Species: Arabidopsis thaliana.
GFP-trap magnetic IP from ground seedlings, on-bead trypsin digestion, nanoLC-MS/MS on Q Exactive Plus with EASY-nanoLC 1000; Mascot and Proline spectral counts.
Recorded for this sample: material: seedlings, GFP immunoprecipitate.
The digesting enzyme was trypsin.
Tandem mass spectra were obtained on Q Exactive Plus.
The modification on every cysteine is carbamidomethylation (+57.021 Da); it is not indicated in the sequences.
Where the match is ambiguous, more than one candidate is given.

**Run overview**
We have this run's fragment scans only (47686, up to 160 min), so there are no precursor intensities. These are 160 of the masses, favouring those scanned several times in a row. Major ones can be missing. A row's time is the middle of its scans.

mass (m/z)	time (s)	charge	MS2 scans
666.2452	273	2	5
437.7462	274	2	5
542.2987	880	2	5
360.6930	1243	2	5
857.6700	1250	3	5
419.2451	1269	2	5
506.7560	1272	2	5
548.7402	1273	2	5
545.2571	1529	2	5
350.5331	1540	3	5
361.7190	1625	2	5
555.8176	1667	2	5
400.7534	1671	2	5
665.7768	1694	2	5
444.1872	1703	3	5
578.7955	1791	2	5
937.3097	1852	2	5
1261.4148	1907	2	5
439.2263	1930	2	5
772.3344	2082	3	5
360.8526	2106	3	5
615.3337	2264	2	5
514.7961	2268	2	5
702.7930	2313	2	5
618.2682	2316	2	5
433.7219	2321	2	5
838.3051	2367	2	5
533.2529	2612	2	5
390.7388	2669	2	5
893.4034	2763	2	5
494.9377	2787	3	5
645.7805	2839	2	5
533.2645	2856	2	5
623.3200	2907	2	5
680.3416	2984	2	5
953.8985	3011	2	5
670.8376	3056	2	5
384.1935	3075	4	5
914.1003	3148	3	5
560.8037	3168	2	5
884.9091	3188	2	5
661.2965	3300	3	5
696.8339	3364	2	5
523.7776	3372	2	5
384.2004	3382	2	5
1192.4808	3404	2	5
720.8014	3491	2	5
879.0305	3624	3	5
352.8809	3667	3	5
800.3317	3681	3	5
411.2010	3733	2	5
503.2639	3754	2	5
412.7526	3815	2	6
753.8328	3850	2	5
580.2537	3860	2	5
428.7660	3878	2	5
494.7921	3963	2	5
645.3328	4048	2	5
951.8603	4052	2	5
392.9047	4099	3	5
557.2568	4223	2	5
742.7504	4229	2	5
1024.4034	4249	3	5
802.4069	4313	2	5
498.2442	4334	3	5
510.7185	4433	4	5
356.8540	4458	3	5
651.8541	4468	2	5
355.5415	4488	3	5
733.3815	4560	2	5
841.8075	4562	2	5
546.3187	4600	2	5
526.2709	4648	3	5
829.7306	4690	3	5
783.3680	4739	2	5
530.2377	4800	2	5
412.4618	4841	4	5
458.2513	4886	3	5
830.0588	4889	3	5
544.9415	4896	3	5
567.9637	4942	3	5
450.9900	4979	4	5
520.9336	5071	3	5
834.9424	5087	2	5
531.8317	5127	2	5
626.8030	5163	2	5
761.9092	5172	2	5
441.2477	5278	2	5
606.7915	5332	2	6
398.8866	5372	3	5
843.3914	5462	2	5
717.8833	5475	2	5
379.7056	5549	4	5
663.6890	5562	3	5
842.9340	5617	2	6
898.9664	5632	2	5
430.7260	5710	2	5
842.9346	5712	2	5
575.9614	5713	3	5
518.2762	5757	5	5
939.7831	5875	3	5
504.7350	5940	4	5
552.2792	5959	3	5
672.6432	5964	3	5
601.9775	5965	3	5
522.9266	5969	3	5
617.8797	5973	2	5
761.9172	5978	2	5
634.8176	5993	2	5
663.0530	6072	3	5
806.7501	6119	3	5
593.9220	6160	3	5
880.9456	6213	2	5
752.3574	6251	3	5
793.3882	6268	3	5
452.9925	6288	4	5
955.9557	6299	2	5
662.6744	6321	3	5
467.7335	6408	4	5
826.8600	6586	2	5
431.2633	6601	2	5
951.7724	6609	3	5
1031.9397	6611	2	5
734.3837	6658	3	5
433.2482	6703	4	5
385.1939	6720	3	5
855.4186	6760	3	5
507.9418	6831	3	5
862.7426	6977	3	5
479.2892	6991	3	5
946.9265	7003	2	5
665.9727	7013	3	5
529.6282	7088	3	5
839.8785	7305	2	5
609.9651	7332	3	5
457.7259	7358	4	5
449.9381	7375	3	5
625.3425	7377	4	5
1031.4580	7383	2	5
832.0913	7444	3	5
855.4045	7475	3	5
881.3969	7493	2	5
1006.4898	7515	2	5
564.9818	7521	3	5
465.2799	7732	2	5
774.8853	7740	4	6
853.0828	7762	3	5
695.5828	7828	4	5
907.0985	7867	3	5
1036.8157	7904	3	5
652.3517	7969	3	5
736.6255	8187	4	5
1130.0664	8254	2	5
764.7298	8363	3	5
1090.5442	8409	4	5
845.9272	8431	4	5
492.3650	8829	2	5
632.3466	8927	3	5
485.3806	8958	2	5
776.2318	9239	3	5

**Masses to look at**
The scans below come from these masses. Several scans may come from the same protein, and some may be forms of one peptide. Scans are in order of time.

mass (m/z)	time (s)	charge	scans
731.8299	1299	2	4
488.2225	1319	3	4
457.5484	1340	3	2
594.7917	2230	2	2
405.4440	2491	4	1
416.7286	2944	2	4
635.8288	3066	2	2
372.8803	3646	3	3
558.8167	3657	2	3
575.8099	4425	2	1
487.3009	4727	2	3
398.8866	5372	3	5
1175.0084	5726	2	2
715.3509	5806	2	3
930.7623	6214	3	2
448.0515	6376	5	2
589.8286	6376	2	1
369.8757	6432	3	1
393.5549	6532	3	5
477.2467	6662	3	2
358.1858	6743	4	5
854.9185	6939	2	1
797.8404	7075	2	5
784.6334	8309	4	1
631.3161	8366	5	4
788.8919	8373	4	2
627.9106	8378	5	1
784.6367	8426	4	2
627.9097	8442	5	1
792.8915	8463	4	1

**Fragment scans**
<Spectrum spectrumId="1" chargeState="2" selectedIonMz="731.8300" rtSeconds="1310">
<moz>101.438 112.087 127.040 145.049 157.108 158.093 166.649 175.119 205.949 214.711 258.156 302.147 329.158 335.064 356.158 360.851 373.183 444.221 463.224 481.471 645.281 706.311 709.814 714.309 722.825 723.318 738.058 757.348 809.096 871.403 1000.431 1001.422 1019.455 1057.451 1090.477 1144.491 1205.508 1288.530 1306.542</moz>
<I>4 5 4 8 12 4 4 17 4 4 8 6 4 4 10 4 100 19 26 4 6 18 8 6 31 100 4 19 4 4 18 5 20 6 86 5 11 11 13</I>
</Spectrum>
Peaks accounted for:
  112.087 imm(R-NH3)
  157.108 y1-H2O
  158.093 y1-NH3
  175.119 y1
  258.156 b2
  302.147 y3-NH3
  356.158 b3-NH3
  373.183 b3
  444.221 b4
  463.224 y5
  706.311 y8
  722.825 precursor-H2O²⁺
  723.318 precursor-NH3²⁺
  757.348 b7
  871.403 b9
  1000.431 b10
  1001.422 y11-H2O
  1019.455 y11
  1057.451 b11
  1090.477 y12
  1144.491 b12
  1205.508 y13
  1288.530 b14
  1306.542 y14
Candidate sequences:
1. RTDAPSEGGEGSGSR | 99%
Source protein: Protein argonaute 1 (AGO1, O04379)

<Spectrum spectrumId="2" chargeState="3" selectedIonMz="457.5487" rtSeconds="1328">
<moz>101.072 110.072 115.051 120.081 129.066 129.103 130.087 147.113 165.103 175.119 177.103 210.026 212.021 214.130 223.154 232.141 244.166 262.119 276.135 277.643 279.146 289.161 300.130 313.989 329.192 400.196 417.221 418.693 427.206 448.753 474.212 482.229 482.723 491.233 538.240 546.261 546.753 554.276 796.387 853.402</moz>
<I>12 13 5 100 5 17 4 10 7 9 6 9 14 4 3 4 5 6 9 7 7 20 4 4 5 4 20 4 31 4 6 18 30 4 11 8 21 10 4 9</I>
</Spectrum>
Peaks accounted for:
  101.072 imm(Q)
  110.072 imm(H)
  115.051 b2
  120.081 imm(F)
  175.119 y1
  214.130 y2-H2O
  232.141 y2
  262.119 b3
  276.135 int FQ
  277.643 y5²⁺
  289.161 y3
  300.130 int QGGG
  400.196 y4-NH3
  417.221 y4
  418.693 y9-NH3²⁺
  427.206 y9²⁺
  482.723 y10-NH3²⁺
  491.233 y10²⁺
  546.753 y11-NH3²⁺
  554.276 y5
  796.387 y8
  853.402 y9
Candidate sequences:
1. GGFQQGGGQHQGGR | 99%
Source protein: Protein argonaute 1 (AGO1, O04379)

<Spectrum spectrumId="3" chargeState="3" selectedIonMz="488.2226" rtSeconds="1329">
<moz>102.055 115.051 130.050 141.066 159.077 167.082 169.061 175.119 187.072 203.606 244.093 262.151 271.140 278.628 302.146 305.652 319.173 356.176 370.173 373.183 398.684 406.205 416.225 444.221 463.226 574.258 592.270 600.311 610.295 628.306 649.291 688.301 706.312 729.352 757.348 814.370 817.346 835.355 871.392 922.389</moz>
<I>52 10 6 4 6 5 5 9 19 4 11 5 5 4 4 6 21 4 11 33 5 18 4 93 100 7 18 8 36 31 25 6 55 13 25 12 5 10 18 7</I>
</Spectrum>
Same neutral mass as scan 1, in a different charge state and at about the same time. Recurring here: that scan's b3, b4, b7, b9, y1, y5 and y8.
Peaks accounted for:
  102.055 imm(E)
  115.051 int GG
  159.077 int DA-CO
  175.119 y1
  187.072 int DA
  203.606 y4²⁺
  244.093 int EGG
  262.151 y2
  271.140 b5²⁺
  302.146 y3-NH3
  305.652 b6-H2O²⁺
  319.173 y3
  370.173 b7-H2O²⁺
  373.183 b3
  398.684 b8-H2O²⁺
  406.205 y4
  416.225 a4
  444.221 b4
  463.226 y5
  574.258 y6-H2O
  592.270 y6
  600.311 a6
  610.295 b6-H2O
  628.306 b6
  649.291 y7
  688.301 y8-H2O
  706.312 y8
  729.352 a7
  757.348 b7
  814.370 b8
  817.346 y9-H2O
  835.355 y9
  871.392 b9
  922.389 y10
Candidate sequences:
1. RTDAPSEGGEGSGSR | 99%
Source protein: Protein argonaute 1 (AGO1, O04379)

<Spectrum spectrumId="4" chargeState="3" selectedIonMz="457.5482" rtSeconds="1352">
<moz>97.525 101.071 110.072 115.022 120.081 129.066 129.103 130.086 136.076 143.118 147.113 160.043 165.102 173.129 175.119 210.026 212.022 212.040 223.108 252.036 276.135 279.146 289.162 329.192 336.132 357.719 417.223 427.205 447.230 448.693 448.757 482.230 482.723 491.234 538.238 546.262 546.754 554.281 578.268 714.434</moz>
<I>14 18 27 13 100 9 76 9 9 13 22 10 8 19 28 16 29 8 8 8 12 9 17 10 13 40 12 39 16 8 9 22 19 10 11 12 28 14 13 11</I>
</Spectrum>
Same precursor as scan 2 and at about the same time. Shared peaks include that scan's y1, y3, y4, y5, y9²⁺ and y10²⁺.
Peaks accounted for:
  101.071 imm(Q)
  110.072 imm(H)
  120.081 imm(F)
  175.119 y1
  289.162 y3
  417.223 y4
  427.205 y9²⁺
  482.723 y10-NH3²⁺
  491.234 y10²⁺
  546.754 y11-NH3²⁺
  554.281 y5
Candidate sequences:
1. GGFQQGGGQHQGGR | 90%
Source protein: Protein argonaute 1 (AGO1, O04379)

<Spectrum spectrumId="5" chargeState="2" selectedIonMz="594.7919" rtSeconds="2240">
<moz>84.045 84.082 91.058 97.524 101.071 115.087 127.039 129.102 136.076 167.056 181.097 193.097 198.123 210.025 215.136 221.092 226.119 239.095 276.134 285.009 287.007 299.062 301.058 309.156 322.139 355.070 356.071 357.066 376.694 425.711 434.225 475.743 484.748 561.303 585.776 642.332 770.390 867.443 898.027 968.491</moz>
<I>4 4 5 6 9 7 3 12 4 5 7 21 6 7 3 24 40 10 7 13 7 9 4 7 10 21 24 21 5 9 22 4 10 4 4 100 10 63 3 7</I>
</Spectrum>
Peaks accounted for:
  84.045 imm(Q-NH3)
  101.071 imm(Q)
  136.076 imm(Y)
  193.097 a2
  198.123 int PQ-CO
  221.092 b2
  226.119 int PQ
  322.139 b3
  425.711 y8-NH3²⁺
  434.225 y8²⁺
  475.743 y9-H2O²⁺
  484.748 y9²⁺
  642.332 y6
  770.390 y7
  867.443 y8
  968.491 y9
Candidate sequences:
1. GYTPQPQQGGR | 90%
Source protein: Protein argonaute 1 (AGO1, O04379)

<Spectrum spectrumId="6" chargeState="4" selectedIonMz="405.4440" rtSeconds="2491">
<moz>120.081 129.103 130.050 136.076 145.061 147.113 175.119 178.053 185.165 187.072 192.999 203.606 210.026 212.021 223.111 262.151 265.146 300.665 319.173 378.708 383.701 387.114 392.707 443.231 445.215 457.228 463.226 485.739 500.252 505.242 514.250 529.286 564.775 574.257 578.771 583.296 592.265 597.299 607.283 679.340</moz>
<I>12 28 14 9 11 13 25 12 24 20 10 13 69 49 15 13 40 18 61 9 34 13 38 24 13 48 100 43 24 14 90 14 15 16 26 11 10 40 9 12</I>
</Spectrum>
Compared with scan 3, this peptide measures about 156.10 Da heavier. The peaks in common include that scan's y1, y2, y3, y4²⁺, y5 and y6. Moved by the same mass: scan 3's b3 to 529.286 (b4 here).
Peaks accounted for:
  145.061 int GS
  175.119 y1
  187.072 int DA
  203.606 y4²⁺
  223.111 y5-H2O²⁺
  262.151 y2
  265.146 b4²⁺
  300.665 b5²⁺
  319.173 y3
  383.701 b7-H2O²⁺
  392.707 b7²⁺
  445.215 y5-H2O
  457.228 b8²⁺
  463.226 y5
  485.739 b9²⁺
  505.242 b10-H2O²⁺
  514.250 b10²⁺
  529.286 b4
  574.257 y6-H2O
  578.771 b11²⁺
  583.296 b5-NH3
  592.265 y6
  607.283 b12²⁺
Candidate sequences:
1. RRTDAPSEGGEGSGSR | 99%
Source protein: Protein argonaute 1 (AGO1, O04379)

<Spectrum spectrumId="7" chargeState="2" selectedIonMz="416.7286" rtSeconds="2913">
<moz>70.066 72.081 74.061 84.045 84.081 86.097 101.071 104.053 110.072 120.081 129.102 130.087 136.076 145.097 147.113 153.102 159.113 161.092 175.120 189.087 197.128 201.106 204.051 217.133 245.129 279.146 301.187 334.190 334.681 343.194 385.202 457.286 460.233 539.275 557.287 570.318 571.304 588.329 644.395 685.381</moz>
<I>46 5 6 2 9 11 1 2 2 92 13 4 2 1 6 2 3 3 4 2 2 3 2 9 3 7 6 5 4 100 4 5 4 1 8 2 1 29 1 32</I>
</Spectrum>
Peaks accounted for:
  70.066 imm(P)
  84.081 imm(K-NH3)
  104.053 imm(M)
  120.081 imm(F)
  129.102 y1-H2O
  130.087 y1-NH3
  147.113 y1
  217.133 a2
  245.129 b2
  301.187 y3
  334.681 y6-NH3²⁺
  343.194 y6²⁺
  385.202 int PMR
  457.286 y4
  539.275 int PMRPG
  571.304 y5-NH3
  588.329 y5
  685.381 y6
Candidate sequences:
1. FPMRPGK | 99%
Source protein: Protein argonaute 1 (AGO1, O04379)

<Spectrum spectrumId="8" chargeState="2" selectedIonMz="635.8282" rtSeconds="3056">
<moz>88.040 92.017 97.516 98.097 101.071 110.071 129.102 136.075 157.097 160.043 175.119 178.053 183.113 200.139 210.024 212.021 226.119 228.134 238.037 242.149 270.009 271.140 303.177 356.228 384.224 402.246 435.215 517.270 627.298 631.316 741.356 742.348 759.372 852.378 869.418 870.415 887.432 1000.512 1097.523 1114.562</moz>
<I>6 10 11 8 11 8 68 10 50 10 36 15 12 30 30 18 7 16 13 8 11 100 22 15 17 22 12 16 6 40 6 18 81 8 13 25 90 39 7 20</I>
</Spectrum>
Peaks accounted for:
  88.040 imm(D)
  101.071 imm(Q)
  129.102 a2
  157.097 b2
  175.119 y1
  200.139 int NL-CO
  228.134 int NL
  242.149 int LQ
  271.140 b3
  303.177 y2
  356.228 a4
  384.224 b4
  402.246 y3
  435.215 y7-H2O²⁺
  517.270 y4
  631.316 y5
  741.356 y6-H2O
  742.348 y6-NH3
  759.372 y6
  852.378 b8-NH3
  869.418 b8
  887.432 y7
  1000.512 y8
  1097.523 y9-NH3
  1114.562 y9
Candidate sequences:
1. GVNLQQNDVQR | 99%
Source protein: Zinc finger CCCH domain-containing protein 46 (At3g51950, Q9SV09)

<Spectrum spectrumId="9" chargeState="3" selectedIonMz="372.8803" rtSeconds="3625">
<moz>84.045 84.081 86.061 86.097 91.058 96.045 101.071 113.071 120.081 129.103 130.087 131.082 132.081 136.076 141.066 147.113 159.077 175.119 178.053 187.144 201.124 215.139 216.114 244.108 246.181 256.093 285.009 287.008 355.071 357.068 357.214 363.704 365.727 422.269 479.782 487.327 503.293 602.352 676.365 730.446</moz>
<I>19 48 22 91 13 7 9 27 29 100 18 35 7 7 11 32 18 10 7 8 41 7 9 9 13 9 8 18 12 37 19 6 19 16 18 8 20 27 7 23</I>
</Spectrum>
Peaks accounted for:
  84.045 imm(Q-NH3)
  84.081 imm(K-NH3)
  86.097 imm(L/I)
  101.071 imm(Q)
  129.103 y1-H2O
  130.087 y1-NH3
  131.082 a2
  141.066 b2-H2O
  147.113 y1
  159.077 b2
  246.181 y2
  256.093 b3-H2O
  357.214 y3-NH3
  365.727 y6²⁺
  422.269 y7²⁺
  479.782 y8²⁺
  487.327 y4
  602.352 y5
  730.446 y6
Candidate sequences:
1. GTDIKDLQVK | 99%
Source protein: Protein decapping 5 (DCP5, Q9C658)

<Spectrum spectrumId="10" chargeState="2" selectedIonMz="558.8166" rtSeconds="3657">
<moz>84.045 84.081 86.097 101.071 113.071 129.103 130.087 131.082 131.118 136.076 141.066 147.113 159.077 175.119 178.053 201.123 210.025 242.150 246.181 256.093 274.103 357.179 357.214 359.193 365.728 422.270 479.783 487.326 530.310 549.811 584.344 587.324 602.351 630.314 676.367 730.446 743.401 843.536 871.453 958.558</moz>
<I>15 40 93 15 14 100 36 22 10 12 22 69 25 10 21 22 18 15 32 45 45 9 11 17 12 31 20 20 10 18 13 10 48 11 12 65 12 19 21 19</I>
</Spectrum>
Same neutral mass as scan 9, in a different charge state. Recurring here: scan 9's y1, y2, y4, y5, y6, y6²⁺, y7²⁺ and y8²⁺.
Peaks accounted for:
  84.045 imm(Q-NH3)
  84.081 imm(K-NH3)
  86.097 imm(L/I)
  101.071 imm(Q)
  129.103 y1-H2O
  130.087 y1-NH3
  131.082 a2
  141.066 b2-H2O
  147.113 y1
  159.077 b2
  242.150 int LQ
  246.181 y2
  256.093 b3-H2O
  274.103 b3
  357.179 int DLQ
  357.214 y3-NH3
  365.728 y6²⁺
  422.270 y7²⁺
  479.783 y8²⁺
  487.326 y4
  530.310 y9²⁺
  549.811 precursor-H2O²⁺
  584.344 y5-H2O
  602.351 y5
  630.314 b6
  730.446 y6
  743.401 b7
  843.536 y7
  871.453 b8
  958.558 y8
Candidate sequences:
1. GTDIKDLQVK | 99%
Source protein: Protein decapping 5 (DCP5, Q9C658)

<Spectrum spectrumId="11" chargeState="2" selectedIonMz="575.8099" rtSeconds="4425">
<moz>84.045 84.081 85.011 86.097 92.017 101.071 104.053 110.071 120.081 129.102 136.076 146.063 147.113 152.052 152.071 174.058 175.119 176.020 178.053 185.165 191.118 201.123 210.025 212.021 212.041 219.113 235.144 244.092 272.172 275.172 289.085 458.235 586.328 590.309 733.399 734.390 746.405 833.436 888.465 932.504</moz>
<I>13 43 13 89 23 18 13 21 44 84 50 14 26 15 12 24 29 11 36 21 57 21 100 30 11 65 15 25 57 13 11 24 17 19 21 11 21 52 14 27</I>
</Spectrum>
Peaks accounted for:
  84.081 imm(K-NH3)
  120.081 imm(F)
  129.102 y1-H2O
  147.113 y1
  191.118 a2
  201.123 y2-NH3
  219.113 b2
  244.092 int DGA
  275.172 y3
  590.309 y6
  746.405 y8
  833.436 y9
  932.504 y10
Candidate sequences:
1. AFVSGVTVDGAK | 99%
Source protein: Polygalacturonase ADPG2 (ADPG2, Q8RY29)

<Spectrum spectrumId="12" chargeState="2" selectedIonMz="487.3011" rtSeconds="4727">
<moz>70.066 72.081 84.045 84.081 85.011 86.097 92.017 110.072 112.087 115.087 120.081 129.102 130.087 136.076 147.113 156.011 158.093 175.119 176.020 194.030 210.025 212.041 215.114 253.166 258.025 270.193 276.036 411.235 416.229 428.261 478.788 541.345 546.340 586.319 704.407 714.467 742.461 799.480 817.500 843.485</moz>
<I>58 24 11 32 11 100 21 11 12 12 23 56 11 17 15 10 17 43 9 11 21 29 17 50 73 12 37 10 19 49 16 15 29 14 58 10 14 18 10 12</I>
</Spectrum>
Peaks accounted for:
  70.066 imm(P)
  72.081 imm(V)
  86.097 imm(L/I)
  112.087 imm(R-NH3)
  136.076 imm(Y)
  158.093 y1-NH3
  175.119 y1
  215.114 y2-NH3
  253.166 b2-NH3
  270.193 b2
  411.235 y4-NH3
  416.229 b3-NH3
  428.261 y4
  478.788 precursor-NH3²⁺
  541.345 y5
  546.340 b4
  704.407 y6
  714.467 a6
  742.461 b6
  799.480 b7
  843.485 y7-NH3
Candidate sequences:
1. IRYIPVGR | 99%
Source protein: a variant or close relative of Protein argonaute 1 (AGO1, O04379)

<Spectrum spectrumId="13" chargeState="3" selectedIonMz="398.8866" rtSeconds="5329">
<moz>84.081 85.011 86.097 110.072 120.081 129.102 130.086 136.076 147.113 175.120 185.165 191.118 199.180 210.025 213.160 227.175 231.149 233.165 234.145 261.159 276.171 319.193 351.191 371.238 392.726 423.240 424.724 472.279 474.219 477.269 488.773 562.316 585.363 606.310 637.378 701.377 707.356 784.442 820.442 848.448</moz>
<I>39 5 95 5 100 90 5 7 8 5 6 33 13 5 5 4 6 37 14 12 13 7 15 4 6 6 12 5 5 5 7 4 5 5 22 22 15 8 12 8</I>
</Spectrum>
Peaks accounted for:
  84.081 imm(K-NH3)
  120.081 imm(F)
  129.102 y1-H2O
  130.086 y1-NH3
  147.113 y1
  191.118 a2
  319.193 y6-CH4SO²⁺
  351.191 y6²⁺
  392.726 y7-CH4SO²⁺
  423.240 int FKF
  424.724 y7²⁺
  488.773 y8²⁺
  637.378 y6-CH4SO
  701.377 y6
  784.442 y7-CH4SO
  848.448 y7
Candidate sequences:
1. AFKFPM[Oxidation]RPGK | 95%
Source protein: Protein argonaute 1 (AGO1, O04379)
Further peaks fit a co-eluting peptide: LFLLTEKDSK (3+, m/z 398.56): y2 234.145, b2 261.159, y4 477.269, y5 606.310, y6 707.356, y7 820.442

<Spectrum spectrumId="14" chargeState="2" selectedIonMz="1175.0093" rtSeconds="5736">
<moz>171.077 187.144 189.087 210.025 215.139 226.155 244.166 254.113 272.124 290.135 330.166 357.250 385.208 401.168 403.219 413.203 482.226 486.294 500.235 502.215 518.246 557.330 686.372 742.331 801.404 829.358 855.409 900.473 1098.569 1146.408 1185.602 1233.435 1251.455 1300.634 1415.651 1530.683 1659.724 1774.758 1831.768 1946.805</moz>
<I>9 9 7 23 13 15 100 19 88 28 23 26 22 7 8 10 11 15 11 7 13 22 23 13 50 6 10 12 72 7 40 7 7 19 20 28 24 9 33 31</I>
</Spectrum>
Peaks accounted for:
  171.077 b2-H2O
  187.144 int TL-CO
  189.087 b2
  215.139 int TL
  226.155 y2-H2O
  244.166 y2
  272.124 b3-H2O
  290.135 b3
  330.166 int TLD
  357.250 y3
  385.208 b4-H2O
  401.168 int LDGD
  403.219 b4
  413.203 int PTVD
  486.294 y4
  500.235 b5-H2O
  518.246 b5
  557.330 y5
  686.372 y6
  801.404 y7
  900.473 y8
  1098.569 y10
  1146.408 b11-H2O
  1185.602 y11
  1233.435 b12-H2O
  1251.455 b12
  1300.634 y12
  1415.651 y13
  1530.683 y14
  1659.724 y15
  1774.758 y16
  1831.768 y17
  1946.805 y18
Candidate sequences:
1. STTLDGDEDDDSPTVDEAELPK | 99%
Source protein: Protein decapping 5 (DCP5, Q9C658)

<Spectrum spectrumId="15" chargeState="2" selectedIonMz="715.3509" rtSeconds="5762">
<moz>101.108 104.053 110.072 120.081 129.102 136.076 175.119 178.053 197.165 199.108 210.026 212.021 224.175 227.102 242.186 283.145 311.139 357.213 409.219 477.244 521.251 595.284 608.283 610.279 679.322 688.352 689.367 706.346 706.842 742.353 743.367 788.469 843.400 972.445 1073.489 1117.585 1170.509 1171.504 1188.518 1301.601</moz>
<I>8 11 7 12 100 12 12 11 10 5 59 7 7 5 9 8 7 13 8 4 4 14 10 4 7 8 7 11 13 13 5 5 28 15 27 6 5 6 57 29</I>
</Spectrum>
Peaks accounted for:
  101.108 a1
  120.081 imm(F)
  175.119 y1
  224.175 b2-H2O
  242.186 b2
  357.213 b3
  409.219 y3
  595.284 y5
  688.352 b6
  706.346 precursor-H2O²⁺
  706.842 precursor-NH3²⁺
  742.353 y6
  843.400 y7
  972.445 y8
  1073.489 y9
  1170.509 y10-H2O
  1171.504 y10-H2O 13C
  1188.518 y10
  1301.601 y11
Candidate sequences:
1. KLDTETFGEFSR | 99%
Source protein: Protein decapping 5 (DCP5, Q9C658)

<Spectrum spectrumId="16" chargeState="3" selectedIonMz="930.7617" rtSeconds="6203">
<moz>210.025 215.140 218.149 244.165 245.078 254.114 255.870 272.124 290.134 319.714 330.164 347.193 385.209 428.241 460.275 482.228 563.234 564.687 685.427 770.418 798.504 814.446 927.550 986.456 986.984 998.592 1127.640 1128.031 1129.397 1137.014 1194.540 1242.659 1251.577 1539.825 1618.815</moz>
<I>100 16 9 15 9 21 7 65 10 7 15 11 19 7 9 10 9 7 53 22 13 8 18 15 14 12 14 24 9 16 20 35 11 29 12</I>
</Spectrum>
Relative to scan 14, the neutral mass is about 441.26 Da heavier. Recurring here: that scan's b3. Shifted by that mass: scan 14's y2 to 685.427 (y6 here), y3 to 798.504 (y7 here), y4 to 927.550 (y8 here), y5 to 998.592 (y9 here), y6 to 1127.640 (y10 here).
Peaks accounted for:
  215.140 int TL
  218.149 y2
  245.078 int DE
  272.124 b3-H2O
  290.134 b3
  330.164 y3-NH3
  347.193 y3
  385.209 b4-H2O
  460.275 y4
  685.427 y6
  770.418 y14²⁺
  798.504 y7
  927.550 y8
  986.456 y18²⁺
  998.592 y9
  1127.640 y10
  1128.031 y21-H2O²⁺
  1137.014 y21²⁺
  1194.540 y22²⁺
  1242.659 y11
  1539.825 y14
Candidate sequences:
1. STTLDGDEDDDSPTVDEAELPKIEAK | 99%
Source protein: Protein decapping 5 (DCP5, Q9C658)

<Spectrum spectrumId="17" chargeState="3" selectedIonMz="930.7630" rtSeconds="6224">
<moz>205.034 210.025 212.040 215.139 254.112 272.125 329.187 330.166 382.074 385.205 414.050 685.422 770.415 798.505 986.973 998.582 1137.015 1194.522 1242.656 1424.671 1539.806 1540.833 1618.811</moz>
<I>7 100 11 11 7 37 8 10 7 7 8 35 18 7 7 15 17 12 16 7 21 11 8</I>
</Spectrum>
Same precursor as scan 16 and at about the same time. The peaks in common include that scan's y6, y7, y9, y11, y14, y14²⁺, y21²⁺ and y22²⁺.
Peaks accounted for:
  215.139 int TL
  272.125 b3-H2O
  330.166 y3-NH3
  385.205 b4-H2O
  685.422 y6
  770.415 y14²⁺
  798.505 y7
  998.582 y9
  1137.015 y21²⁺
  1194.522 y22²⁺
  1242.656 y11
  1539.806 y14
Candidate sequences:
1. STTLDGDEDDDSPTVDEAELPKIEAK | 90%
Source protein: Protein decapping 5 (DCP5, Q9C658)

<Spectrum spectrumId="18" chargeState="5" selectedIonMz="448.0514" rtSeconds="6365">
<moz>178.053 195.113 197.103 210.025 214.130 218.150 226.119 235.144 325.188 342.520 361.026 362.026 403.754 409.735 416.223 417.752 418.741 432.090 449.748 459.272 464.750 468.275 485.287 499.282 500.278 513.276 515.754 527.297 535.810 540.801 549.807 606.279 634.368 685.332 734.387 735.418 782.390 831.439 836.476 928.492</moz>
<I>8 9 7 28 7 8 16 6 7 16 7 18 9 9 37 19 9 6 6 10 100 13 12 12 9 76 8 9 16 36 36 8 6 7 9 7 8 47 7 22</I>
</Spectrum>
Peaks accounted for:
  195.113 int PP
  197.103 b2-NH3
  214.130 b2
  218.150 y2
  226.119 int PQ
  325.188 int PQV
  342.520 y9³⁺
  416.223 y7²⁺
  417.752 b8²⁺
  464.750 y8²⁺
  499.282 b9²⁺
  513.276 y9²⁺
  540.801 b10-H2O²⁺
  549.807 b10²⁺
  685.332 int PKEQMA
  734.387 y6
  831.439 y7
  928.492 y8
Candidate sequences:
1. GRPKAPQVYTIPPPKEQMAK | 99%

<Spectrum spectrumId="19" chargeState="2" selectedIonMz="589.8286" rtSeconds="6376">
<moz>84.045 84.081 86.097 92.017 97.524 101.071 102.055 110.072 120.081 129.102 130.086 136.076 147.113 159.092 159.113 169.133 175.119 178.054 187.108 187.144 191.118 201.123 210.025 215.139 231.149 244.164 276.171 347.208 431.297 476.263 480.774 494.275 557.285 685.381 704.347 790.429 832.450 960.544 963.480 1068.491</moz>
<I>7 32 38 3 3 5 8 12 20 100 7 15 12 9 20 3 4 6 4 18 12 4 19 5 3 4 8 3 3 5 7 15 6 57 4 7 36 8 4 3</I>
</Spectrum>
Compared with scan 13, this peptide measures about 16.00 Da lighter. Shared peaks include scan 13's y1. Shifted by that mass, divided by the ion's charge: that scan's y6 to 685.381, y7 to 832.450, y8²⁺ to 480.774.
Peaks accounted for:
  84.081 imm(K-NH3)
  120.081 imm(F)
  129.102 y1-H2O
  130.086 y1-NH3
  147.113 y1
  187.108 y2-NH3
  191.118 a2
  347.208 b3
  476.263 b4-H2O
  480.774 y8²⁺
  494.275 b4
  685.381 y6
  832.450 y7
  960.544 y8
Candidate sequences:
1. AFKFPMRPGK | 90%
Source protein: Protein argonaute 1 (AGO1, O04379)

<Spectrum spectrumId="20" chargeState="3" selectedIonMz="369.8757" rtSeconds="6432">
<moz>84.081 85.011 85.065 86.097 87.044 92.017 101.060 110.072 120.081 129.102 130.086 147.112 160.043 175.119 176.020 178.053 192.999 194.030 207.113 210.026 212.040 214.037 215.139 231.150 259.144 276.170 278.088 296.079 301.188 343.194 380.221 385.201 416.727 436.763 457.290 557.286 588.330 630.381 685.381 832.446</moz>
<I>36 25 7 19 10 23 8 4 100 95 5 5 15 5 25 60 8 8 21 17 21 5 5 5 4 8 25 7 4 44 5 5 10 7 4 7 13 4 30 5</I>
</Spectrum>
Relative to scan 19, this peptide measures about 71.04 Da lighter. The peaks in common include scan 19's y1, y6 and y7. Moved by the same mass: that scan's b3 to 276.170 (b2 here).
Peaks accounted for:
  84.081 imm(K-NH3)
  120.081 imm(F)
  129.102 y1-H2O
  130.086 y1-NH3
  147.112 y1
  259.144 b2-NH3
  276.170 b2
  301.188 y3
  343.194 y6²⁺
  385.201 int PMR
  416.727 y7²⁺
  457.290 y4
  588.330 y5
  685.381 y6
  832.446 y7
Candidate sequences:
1. FKFPMRPGK | 99%
Source protein: Protein argonaute 1 (AGO1, O04379)

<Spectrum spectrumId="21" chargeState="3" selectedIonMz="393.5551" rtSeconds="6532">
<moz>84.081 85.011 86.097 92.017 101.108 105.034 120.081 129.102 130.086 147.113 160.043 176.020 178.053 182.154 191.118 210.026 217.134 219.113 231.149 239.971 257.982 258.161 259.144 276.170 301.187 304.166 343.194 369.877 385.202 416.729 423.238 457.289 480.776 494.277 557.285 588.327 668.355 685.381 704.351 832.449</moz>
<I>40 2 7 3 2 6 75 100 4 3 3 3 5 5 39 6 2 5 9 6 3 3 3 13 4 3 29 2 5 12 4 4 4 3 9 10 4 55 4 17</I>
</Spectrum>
Same neutral mass as scan 19, in a different charge state, but 3 min later. Shared peaks include scan 19's b4, y1, y6, y7 and y8²⁺.
Peaks accounted for:
  84.081 imm(K-NH3)
  101.108 imm(K)
  120.081 imm(F)
  129.102 y1-H2O
  130.086 y1-NH3
  147.113 y1
  191.118 a2
  219.113 b2
  276.170 int FK
  301.187 y3
  343.194 y6²⁺
  369.877 y9³⁺
  385.202 int PMR
  416.729 y7²⁺
  423.238 int FKF
  457.289 y4
  480.776 y8²⁺
  494.277 b4
  588.327 y5
  668.355 y6-NH3
  685.381 y6
  832.449 y7
Candidate sequences:
1. AFKFPMRPGK | 99%
Source protein: Protein argonaute 1 (AGO1, O04379)

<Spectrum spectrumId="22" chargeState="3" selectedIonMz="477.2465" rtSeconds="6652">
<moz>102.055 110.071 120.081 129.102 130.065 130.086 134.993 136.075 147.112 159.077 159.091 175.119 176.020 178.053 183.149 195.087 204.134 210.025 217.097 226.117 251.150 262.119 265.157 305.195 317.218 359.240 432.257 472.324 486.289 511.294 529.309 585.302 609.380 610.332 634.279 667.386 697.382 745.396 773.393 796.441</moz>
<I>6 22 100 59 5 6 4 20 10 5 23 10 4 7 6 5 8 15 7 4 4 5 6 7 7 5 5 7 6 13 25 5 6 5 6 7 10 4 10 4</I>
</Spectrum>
Peaks accounted for:
  102.055 imm(E)
  110.071 imm(H)
  120.081 imm(F)
  129.102 y1-H2O
  130.086 y1-NH3
  147.112 y1
  159.091 imm(W)
  195.087 int GH
  204.134 y2
  251.150 int HL
  262.119 b2
  317.218 y3
  511.294 y5
  634.279 b5
  697.382 y6
  796.441 y7
Candidate sequences:
1. FNKDEVWGHLGK | 99%
Source protein: Protein decapping 5 (DCP5, Q9C658)

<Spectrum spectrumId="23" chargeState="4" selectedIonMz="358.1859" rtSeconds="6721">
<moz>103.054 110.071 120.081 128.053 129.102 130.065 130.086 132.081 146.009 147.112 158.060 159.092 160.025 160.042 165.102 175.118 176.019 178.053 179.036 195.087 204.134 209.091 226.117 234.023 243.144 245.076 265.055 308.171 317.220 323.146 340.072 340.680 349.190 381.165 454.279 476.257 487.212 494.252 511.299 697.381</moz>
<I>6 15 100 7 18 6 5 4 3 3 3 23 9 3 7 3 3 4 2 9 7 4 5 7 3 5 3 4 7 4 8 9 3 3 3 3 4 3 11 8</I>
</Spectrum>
Same neutral mass as scan 22, at another charge. Recurring here: scan 22's y1, y2, y3, y5 and y6.
Peaks accounted for:
  110.071 imm(H)
  120.081 imm(F)
  129.102 y1-H2O
  130.086 y1-NH3
  147.112 y1
  159.092 imm(W)
  195.087 int GH
  204.134 y2
  243.144 int NK
  245.076 int DE
  308.171 int GHL
  317.220 y3
  340.680 y6-NH3²⁺
  349.190 y6²⁺
  381.165 int WGH
  454.279 y4
  487.212 int NKDE
  494.252 int WGHL
  511.299 y5
  697.381 y6
Candidate sequences:
1. FNKDEVWGHLGK | 99%
Source protein: Protein decapping 5 (DCP5, Q9C658)

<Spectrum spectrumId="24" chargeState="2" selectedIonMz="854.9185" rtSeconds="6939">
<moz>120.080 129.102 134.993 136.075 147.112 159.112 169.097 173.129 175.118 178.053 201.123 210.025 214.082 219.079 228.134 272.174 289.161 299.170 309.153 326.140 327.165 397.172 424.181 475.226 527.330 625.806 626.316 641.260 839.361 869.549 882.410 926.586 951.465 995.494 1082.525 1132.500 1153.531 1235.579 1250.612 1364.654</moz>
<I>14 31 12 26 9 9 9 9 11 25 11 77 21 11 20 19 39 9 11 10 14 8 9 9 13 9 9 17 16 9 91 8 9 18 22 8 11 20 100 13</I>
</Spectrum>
Peaks accounted for:
  120.080 imm(F)
  136.075 imm(Y)
  169.097 int PA
  173.129 int SL-CO
  175.118 y1
  201.123 int SL
  214.082 b3-H2O
  228.134 int LN
  289.161 y3
  327.165 b4-H2O
  475.226 y5
  625.806 y12²⁺
  882.410 y8
  995.494 y9
  1082.525 y10
  1250.612 y12
  1364.654 y13
Candidate sequences:
1. GSSLNPASLPFYAN[Deamidated]GGR | 99%
Source protein: Zinc finger CCCH domain-containing protein 46 (At3g51950, Q9SV09)

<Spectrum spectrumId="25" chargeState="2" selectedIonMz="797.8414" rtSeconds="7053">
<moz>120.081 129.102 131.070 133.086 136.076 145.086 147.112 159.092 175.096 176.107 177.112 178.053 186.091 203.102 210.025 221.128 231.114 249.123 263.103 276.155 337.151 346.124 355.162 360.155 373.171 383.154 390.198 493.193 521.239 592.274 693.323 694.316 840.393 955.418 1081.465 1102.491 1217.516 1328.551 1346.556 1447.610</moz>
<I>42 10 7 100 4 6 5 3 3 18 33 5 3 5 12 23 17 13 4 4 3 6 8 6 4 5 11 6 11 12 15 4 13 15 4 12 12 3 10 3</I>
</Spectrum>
Peaks accounted for:
  120.081 imm(F)
  129.102 y1-H2O
  147.112 y1
  221.128 a2
  231.114 b2-H2O
  249.123 b2
  263.103 int DF
  276.155 y2
  346.124 int TED
  360.155 b3-H2O
  373.171 y3-NH3
  390.198 y3
  493.193 b4
  521.239 y4
  592.274 y5
  693.323 y6
  840.393 y7
  955.418 y8
  1102.491 y9
  1217.516 y10
  1328.551 y11-H2O
  1346.556 y11
  1447.610 y12
Candidate sequences:
1. FTEDFDFTAMNEK | 99%
Source protein: Protein decapping 5 (DCP5, Q9C658)

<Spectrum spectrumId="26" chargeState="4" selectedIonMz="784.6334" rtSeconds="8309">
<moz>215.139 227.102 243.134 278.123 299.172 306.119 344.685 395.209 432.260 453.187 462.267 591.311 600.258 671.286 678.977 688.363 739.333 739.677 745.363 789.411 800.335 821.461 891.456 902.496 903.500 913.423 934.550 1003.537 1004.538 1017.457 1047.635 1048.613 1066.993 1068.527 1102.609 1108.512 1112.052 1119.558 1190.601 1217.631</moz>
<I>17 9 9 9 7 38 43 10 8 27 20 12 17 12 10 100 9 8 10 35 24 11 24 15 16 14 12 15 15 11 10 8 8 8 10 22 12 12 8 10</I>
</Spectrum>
Peaks accounted for:
  215.139 int TI
  227.102 int PE
  243.134 int EL
  278.123 a3
  306.119 b3
  344.685 y6²⁺
  395.209 y7²⁺
  453.187 b4
  462.267 y4
  591.311 y5
  600.258 b5
  671.286 b6
  688.363 y6
  789.411 y7
  800.335 b7
  902.496 y8
  903.500 y8 13C
  913.423 b8
  1003.537 y9
  1004.538 y9 13C
  1017.457 b17²⁺
  1066.993 b18²⁺
  1102.609 y10
  1108.512 b19-H2O²⁺
  1112.052 y19²⁺
  1217.631 y11
Candidate sequences:
1. AN[Ammonia-loss]HFFAELPDKDLHHYDVTITPEVTSR | 70%
Source protein: Protein argonaute 1 (AGO1, O04379), if the peptide is right

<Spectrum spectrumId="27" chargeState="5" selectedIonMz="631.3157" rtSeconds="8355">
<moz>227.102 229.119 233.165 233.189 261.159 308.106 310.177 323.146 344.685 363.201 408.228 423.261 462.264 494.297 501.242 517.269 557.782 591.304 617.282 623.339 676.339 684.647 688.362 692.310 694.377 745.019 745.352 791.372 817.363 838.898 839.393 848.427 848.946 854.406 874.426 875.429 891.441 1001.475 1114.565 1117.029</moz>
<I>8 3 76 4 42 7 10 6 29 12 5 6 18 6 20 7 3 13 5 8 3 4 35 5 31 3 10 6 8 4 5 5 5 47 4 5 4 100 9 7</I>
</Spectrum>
Peaks accounted for:
  323.146 b3
  344.685 y6²⁺
  363.201 y3
  462.264 y4
  591.304 y5
  617.282 b5
  688.362 y6
  817.363 b7
  1117.029 b19-H2O²⁺
Candidate sequences:
1. ANHFFAELPDKDLHHYDVTITPEVTSR | 90%
Source protein: Protein argonaute 1 (AGO1, O04379)

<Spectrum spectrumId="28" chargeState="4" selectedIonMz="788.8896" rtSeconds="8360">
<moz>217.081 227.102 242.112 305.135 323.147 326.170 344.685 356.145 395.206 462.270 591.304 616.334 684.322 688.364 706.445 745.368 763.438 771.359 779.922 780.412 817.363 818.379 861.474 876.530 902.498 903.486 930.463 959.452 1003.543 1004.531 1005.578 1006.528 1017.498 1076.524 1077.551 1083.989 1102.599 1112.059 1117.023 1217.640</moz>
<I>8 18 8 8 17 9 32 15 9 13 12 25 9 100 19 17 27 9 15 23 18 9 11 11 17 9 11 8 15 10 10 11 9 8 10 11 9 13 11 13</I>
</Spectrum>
Same neutral mass as scan 27, at another charge and at about the same time. Shared peaks include that scan's b3, b7, y4, y5, y6 and y6²⁺.
Peaks accounted for:
  227.102 int PE
  305.135 b3-H2O
  323.147 b3
  326.170 int LPD
  344.685 y6²⁺
  395.206 y7²⁺
  462.270 y4
  591.304 y5
  684.322 b17³⁺
  688.364 y6
  817.363 b7
  902.498 y8
  959.452 b16-H2O²⁺
  1003.543 y9
  1102.599 y10
  1112.059 y19²⁺
  1117.023 b19-H2O²⁺
  1217.640 y11
Candidate sequences:
1. ANHFFAELPDKDLHHYDVTITPEVTSR | 90%
Source protein: Protein argonaute 1 (AGO1, O04379)

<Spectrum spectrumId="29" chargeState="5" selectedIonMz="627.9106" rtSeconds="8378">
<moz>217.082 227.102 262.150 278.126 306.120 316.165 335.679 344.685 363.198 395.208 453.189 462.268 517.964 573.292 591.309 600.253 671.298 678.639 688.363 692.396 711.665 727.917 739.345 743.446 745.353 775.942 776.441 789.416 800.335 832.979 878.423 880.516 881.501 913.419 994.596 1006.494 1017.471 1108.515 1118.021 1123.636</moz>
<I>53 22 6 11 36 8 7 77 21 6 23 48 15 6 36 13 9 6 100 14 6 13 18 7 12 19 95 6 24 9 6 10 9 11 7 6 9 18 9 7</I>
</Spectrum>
Compared with scan 28, this peptide measures about 17.01 Da lighter. Shared peaks include that scan's y4, y5, y6, y6²⁺ and y7²⁺. Shifted by that mass, divided by the ion's charge: that scan's b7 to 800.335, b17³⁺ to 678.639.
Peaks accounted for:
  227.102 b4²⁺
  262.150 y2
  278.126 a3
  306.120 b3
  335.679 y6-H2O²⁺
  344.685 y6²⁺
  363.198 y3
  395.208 y7²⁺
  453.189 b4
  462.268 y4
  573.292 y5-H2O
  591.309 y5
  600.253 b5
  671.298 b6
  678.639 b17³⁺
  688.363 y6
  711.665 b18³⁺
  745.353 b19³⁺
  789.416 y7
  800.335 b7
  878.423 b15²⁺
  913.419 b8
  1017.471 b17²⁺
  1108.515 b19-H2O²⁺
Candidate sequences:
1. AN[Ammonia-loss]HFFAELPDKDLHHYDVTITPEVTSR | 70%
Source protein: Protein argonaute 1 (AGO1, O04379), if the peptide is right

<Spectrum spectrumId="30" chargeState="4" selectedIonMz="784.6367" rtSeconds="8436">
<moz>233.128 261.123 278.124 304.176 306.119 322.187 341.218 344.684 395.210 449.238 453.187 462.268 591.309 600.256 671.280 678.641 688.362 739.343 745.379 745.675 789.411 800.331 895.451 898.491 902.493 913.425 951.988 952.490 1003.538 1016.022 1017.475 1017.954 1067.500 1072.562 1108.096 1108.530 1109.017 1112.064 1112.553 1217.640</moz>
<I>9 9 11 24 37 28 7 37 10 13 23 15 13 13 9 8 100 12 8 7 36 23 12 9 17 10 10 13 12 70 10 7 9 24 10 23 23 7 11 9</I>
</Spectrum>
Compared with scan 28, the neutral mass is about 17.01 Da lighter. Recurring here: that scan's y5, y6, y6²⁺, y7²⁺, y8, y9, y11 and y19²⁺. Shifted by that mass, divided by the ion's charge: that scan's b17³⁺ to 678.641.
Peaks accounted for:
  278.124 a3
  306.119 b3
  344.684 y6²⁺
  395.210 y7²⁺
  453.187 b4
  462.268 y4
  591.309 y5
  600.256 b5
  678.641 b17³⁺
  688.362 y6
  789.411 y7
  800.331 b7
  902.493 y8
  913.425 b8
  1003.538 y9
  1017.475 b17²⁺
  1109.017 b19-NH3²⁺
  1112.064 y19²⁺
  1217.640 y11
Candidate sequences:
1. AN[Ammonia-loss]HFFAELPDKDLHHYDVTITPEVTSR | 70%
Source protein: Protein argonaute 1 (AGO1, O04379), if the peptide is right

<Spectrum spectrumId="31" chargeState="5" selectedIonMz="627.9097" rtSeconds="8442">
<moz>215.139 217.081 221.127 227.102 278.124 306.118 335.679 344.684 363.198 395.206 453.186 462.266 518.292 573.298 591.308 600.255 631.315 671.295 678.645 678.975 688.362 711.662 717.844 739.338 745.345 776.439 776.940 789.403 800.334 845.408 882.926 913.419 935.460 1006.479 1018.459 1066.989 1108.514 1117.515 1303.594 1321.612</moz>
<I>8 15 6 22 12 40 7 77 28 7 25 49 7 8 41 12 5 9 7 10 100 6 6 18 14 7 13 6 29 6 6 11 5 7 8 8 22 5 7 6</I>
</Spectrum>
Relative to scan 28, this peptide measures about 17.02 Da lighter. The peaks in common include scan 28's y4, y5, y6, y6²⁺ and y7²⁺. Shifted by that mass, divided by the ion's charge: scan 28's b7 to 800.334, b17³⁺ to 678.645.
Peaks accounted for:
  215.139 int TI
  227.102 int PE
  278.124 a3
  306.118 b3
  335.679 y6-H2O²⁺
  344.684 y6²⁺
  363.198 y3
  395.206 y7²⁺
  453.186 b4
  462.266 y4
  573.298 y5-H2O
  591.308 y5
  600.255 b5
  671.295 b6
  678.645 b17³⁺
  678.975 b17³⁺ 13C
  688.362 y6
  711.662 b18³⁺
  745.345 b19³⁺
  789.403 y7
  800.334 b7
  913.419 b8
  1066.989 b18²⁺
  1108.514 b19-H2O²⁺
  1117.515 b19²⁺
Candidate sequences:
1. AN[Ammonia-loss]HFFAELPDKDLHHYDVTITPEVTSR | 70%
Source protein: Protein argonaute 1 (AGO1, O04379), if the peptide is right

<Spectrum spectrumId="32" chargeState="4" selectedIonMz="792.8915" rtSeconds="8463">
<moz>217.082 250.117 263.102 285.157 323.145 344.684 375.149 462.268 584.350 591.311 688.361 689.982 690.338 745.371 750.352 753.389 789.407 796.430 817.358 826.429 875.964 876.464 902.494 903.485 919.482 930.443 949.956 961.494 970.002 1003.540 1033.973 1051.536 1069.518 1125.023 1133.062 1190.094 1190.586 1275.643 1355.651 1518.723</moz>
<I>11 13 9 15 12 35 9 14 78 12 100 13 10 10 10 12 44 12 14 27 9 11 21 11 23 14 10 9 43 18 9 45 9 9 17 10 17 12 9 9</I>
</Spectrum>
Peaks accounted for:
  323.145 b3
  344.684 y6²⁺
  462.268 y4
  591.311 y5
  688.361 y6
  789.407 y7
  817.358 b7
  902.494 y8
  930.443 b8
  949.956 y16²⁺
  1003.540 y9
  1033.973 b17²⁺
  1125.023 b19-H2O²⁺
  1190.586 b20²⁺
Candidate sequences:
1. ANHFFAELPDKDLHH[Oxidation]YDVTITPEVTSR | 20%
2. ANHFFAELPDKDLH[Oxidation]HYDVTITPEVTSR | 20%
The fragments leave the site open.
Source protein: Protein argonaute 1 (AGO1, O04379), if the peptide is right

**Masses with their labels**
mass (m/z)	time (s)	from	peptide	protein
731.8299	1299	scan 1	RTDAPSEGGEGSGSR	AGO1
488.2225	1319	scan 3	RTDAPSEGGEGSGSR	AGO1
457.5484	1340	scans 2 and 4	GGFQQGGGQHQGGR	AGO1
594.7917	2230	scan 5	GYTPQPQQGGR	AGO1
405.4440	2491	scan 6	RRTDAPSEGGEGSGSR	AGO1
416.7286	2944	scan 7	FPMRPGK	AGO1
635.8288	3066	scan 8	GVNLQQNDVQR	At3g51950
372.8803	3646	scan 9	GTDIKDLQVK	DCP5
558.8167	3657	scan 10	GTDIKDLQVK	DCP5
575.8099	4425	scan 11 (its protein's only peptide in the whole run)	AFVSGVTVDGAK	ADPG2 (rests on one peptide)
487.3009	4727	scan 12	IRYIPVGR	a variant or close relative of AGO1
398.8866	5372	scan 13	AFKFPM[Oxidation]RPGK	AGO1
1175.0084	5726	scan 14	STTLDGDEDDDSPTVDEAELPK	DCP5
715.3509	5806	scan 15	KLDTETFGEFSR	DCP5
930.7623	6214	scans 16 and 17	STTLDGDEDDDSPTVDEAELPKIEAK	DCP5
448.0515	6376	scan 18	GRPKAPQVYTIPPPKEQMAK	-
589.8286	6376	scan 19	AFKFPMRPGK	AGO1
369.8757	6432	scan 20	FKFPMRPGK	AGO1
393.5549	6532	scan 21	AFKFPMRPGK	AGO1
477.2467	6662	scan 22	FNKDEVWGHLGK	DCP5
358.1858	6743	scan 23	FNKDEVWGHLGK	DCP5
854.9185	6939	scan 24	GSSLNPASLPFYAN[Deamidated]GGR	At3g51950
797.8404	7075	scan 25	FTEDFDFTAMNEK	DCP5
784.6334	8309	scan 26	AN[Ammonia-loss]HFFAELPDKDLHHYDVTITPEVTSR (uncertain)	AGO1, if the peptide is right
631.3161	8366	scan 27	ANHFFAELPDKDLHHYDVTITPEVTSR	AGO1
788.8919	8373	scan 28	ANHFFAELPDKDLHHYDVTITPEVTSR	AGO1
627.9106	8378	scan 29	AN[Ammonia-loss]HFFAELPDKDLHHYDVTITPEVTSR (uncertain)	AGO1, if the peptide is right
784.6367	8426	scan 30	AN[Ammonia-loss]HFFAELPDKDLHHYDVTITPEVTSR (uncertain)	AGO1, if the peptide is right
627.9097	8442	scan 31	AN[Ammonia-loss]HFFAELPDKDLHHYDVTITPEVTSR (uncertain)	AGO1, if the peptide is right
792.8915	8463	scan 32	ANHFFAELPDKDLHH[Oxidation]YDVTITPEVTSR (only a guess)	AGO1, if the peptide is right

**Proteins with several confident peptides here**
- Scans 1, 2, 3, 4, 5, 6, 7, 12, 13, 19, 20, 21, 27 and 28: 9 peptides of Protein argonaute 1 (AGO1, O04379) or of its close relatives. Scans 26, 29, 30, 31 and 32 may belong here too.
- Scans 8 and 24: 2 peptides of Zinc finger CCCH domain-containing protein 46 (At3g51950, Q9SV09). These scans cover residues 85-101 and 215-225 of its 540 residues.
- Scans 9, 10, 14, 15, 16, 17, 22, 23 and 25: 6 peptides of Protein decapping 5 (DCP5, Q9C658). These scans cover residues 80-89, 461-511 and 544-555 of its 611 residues.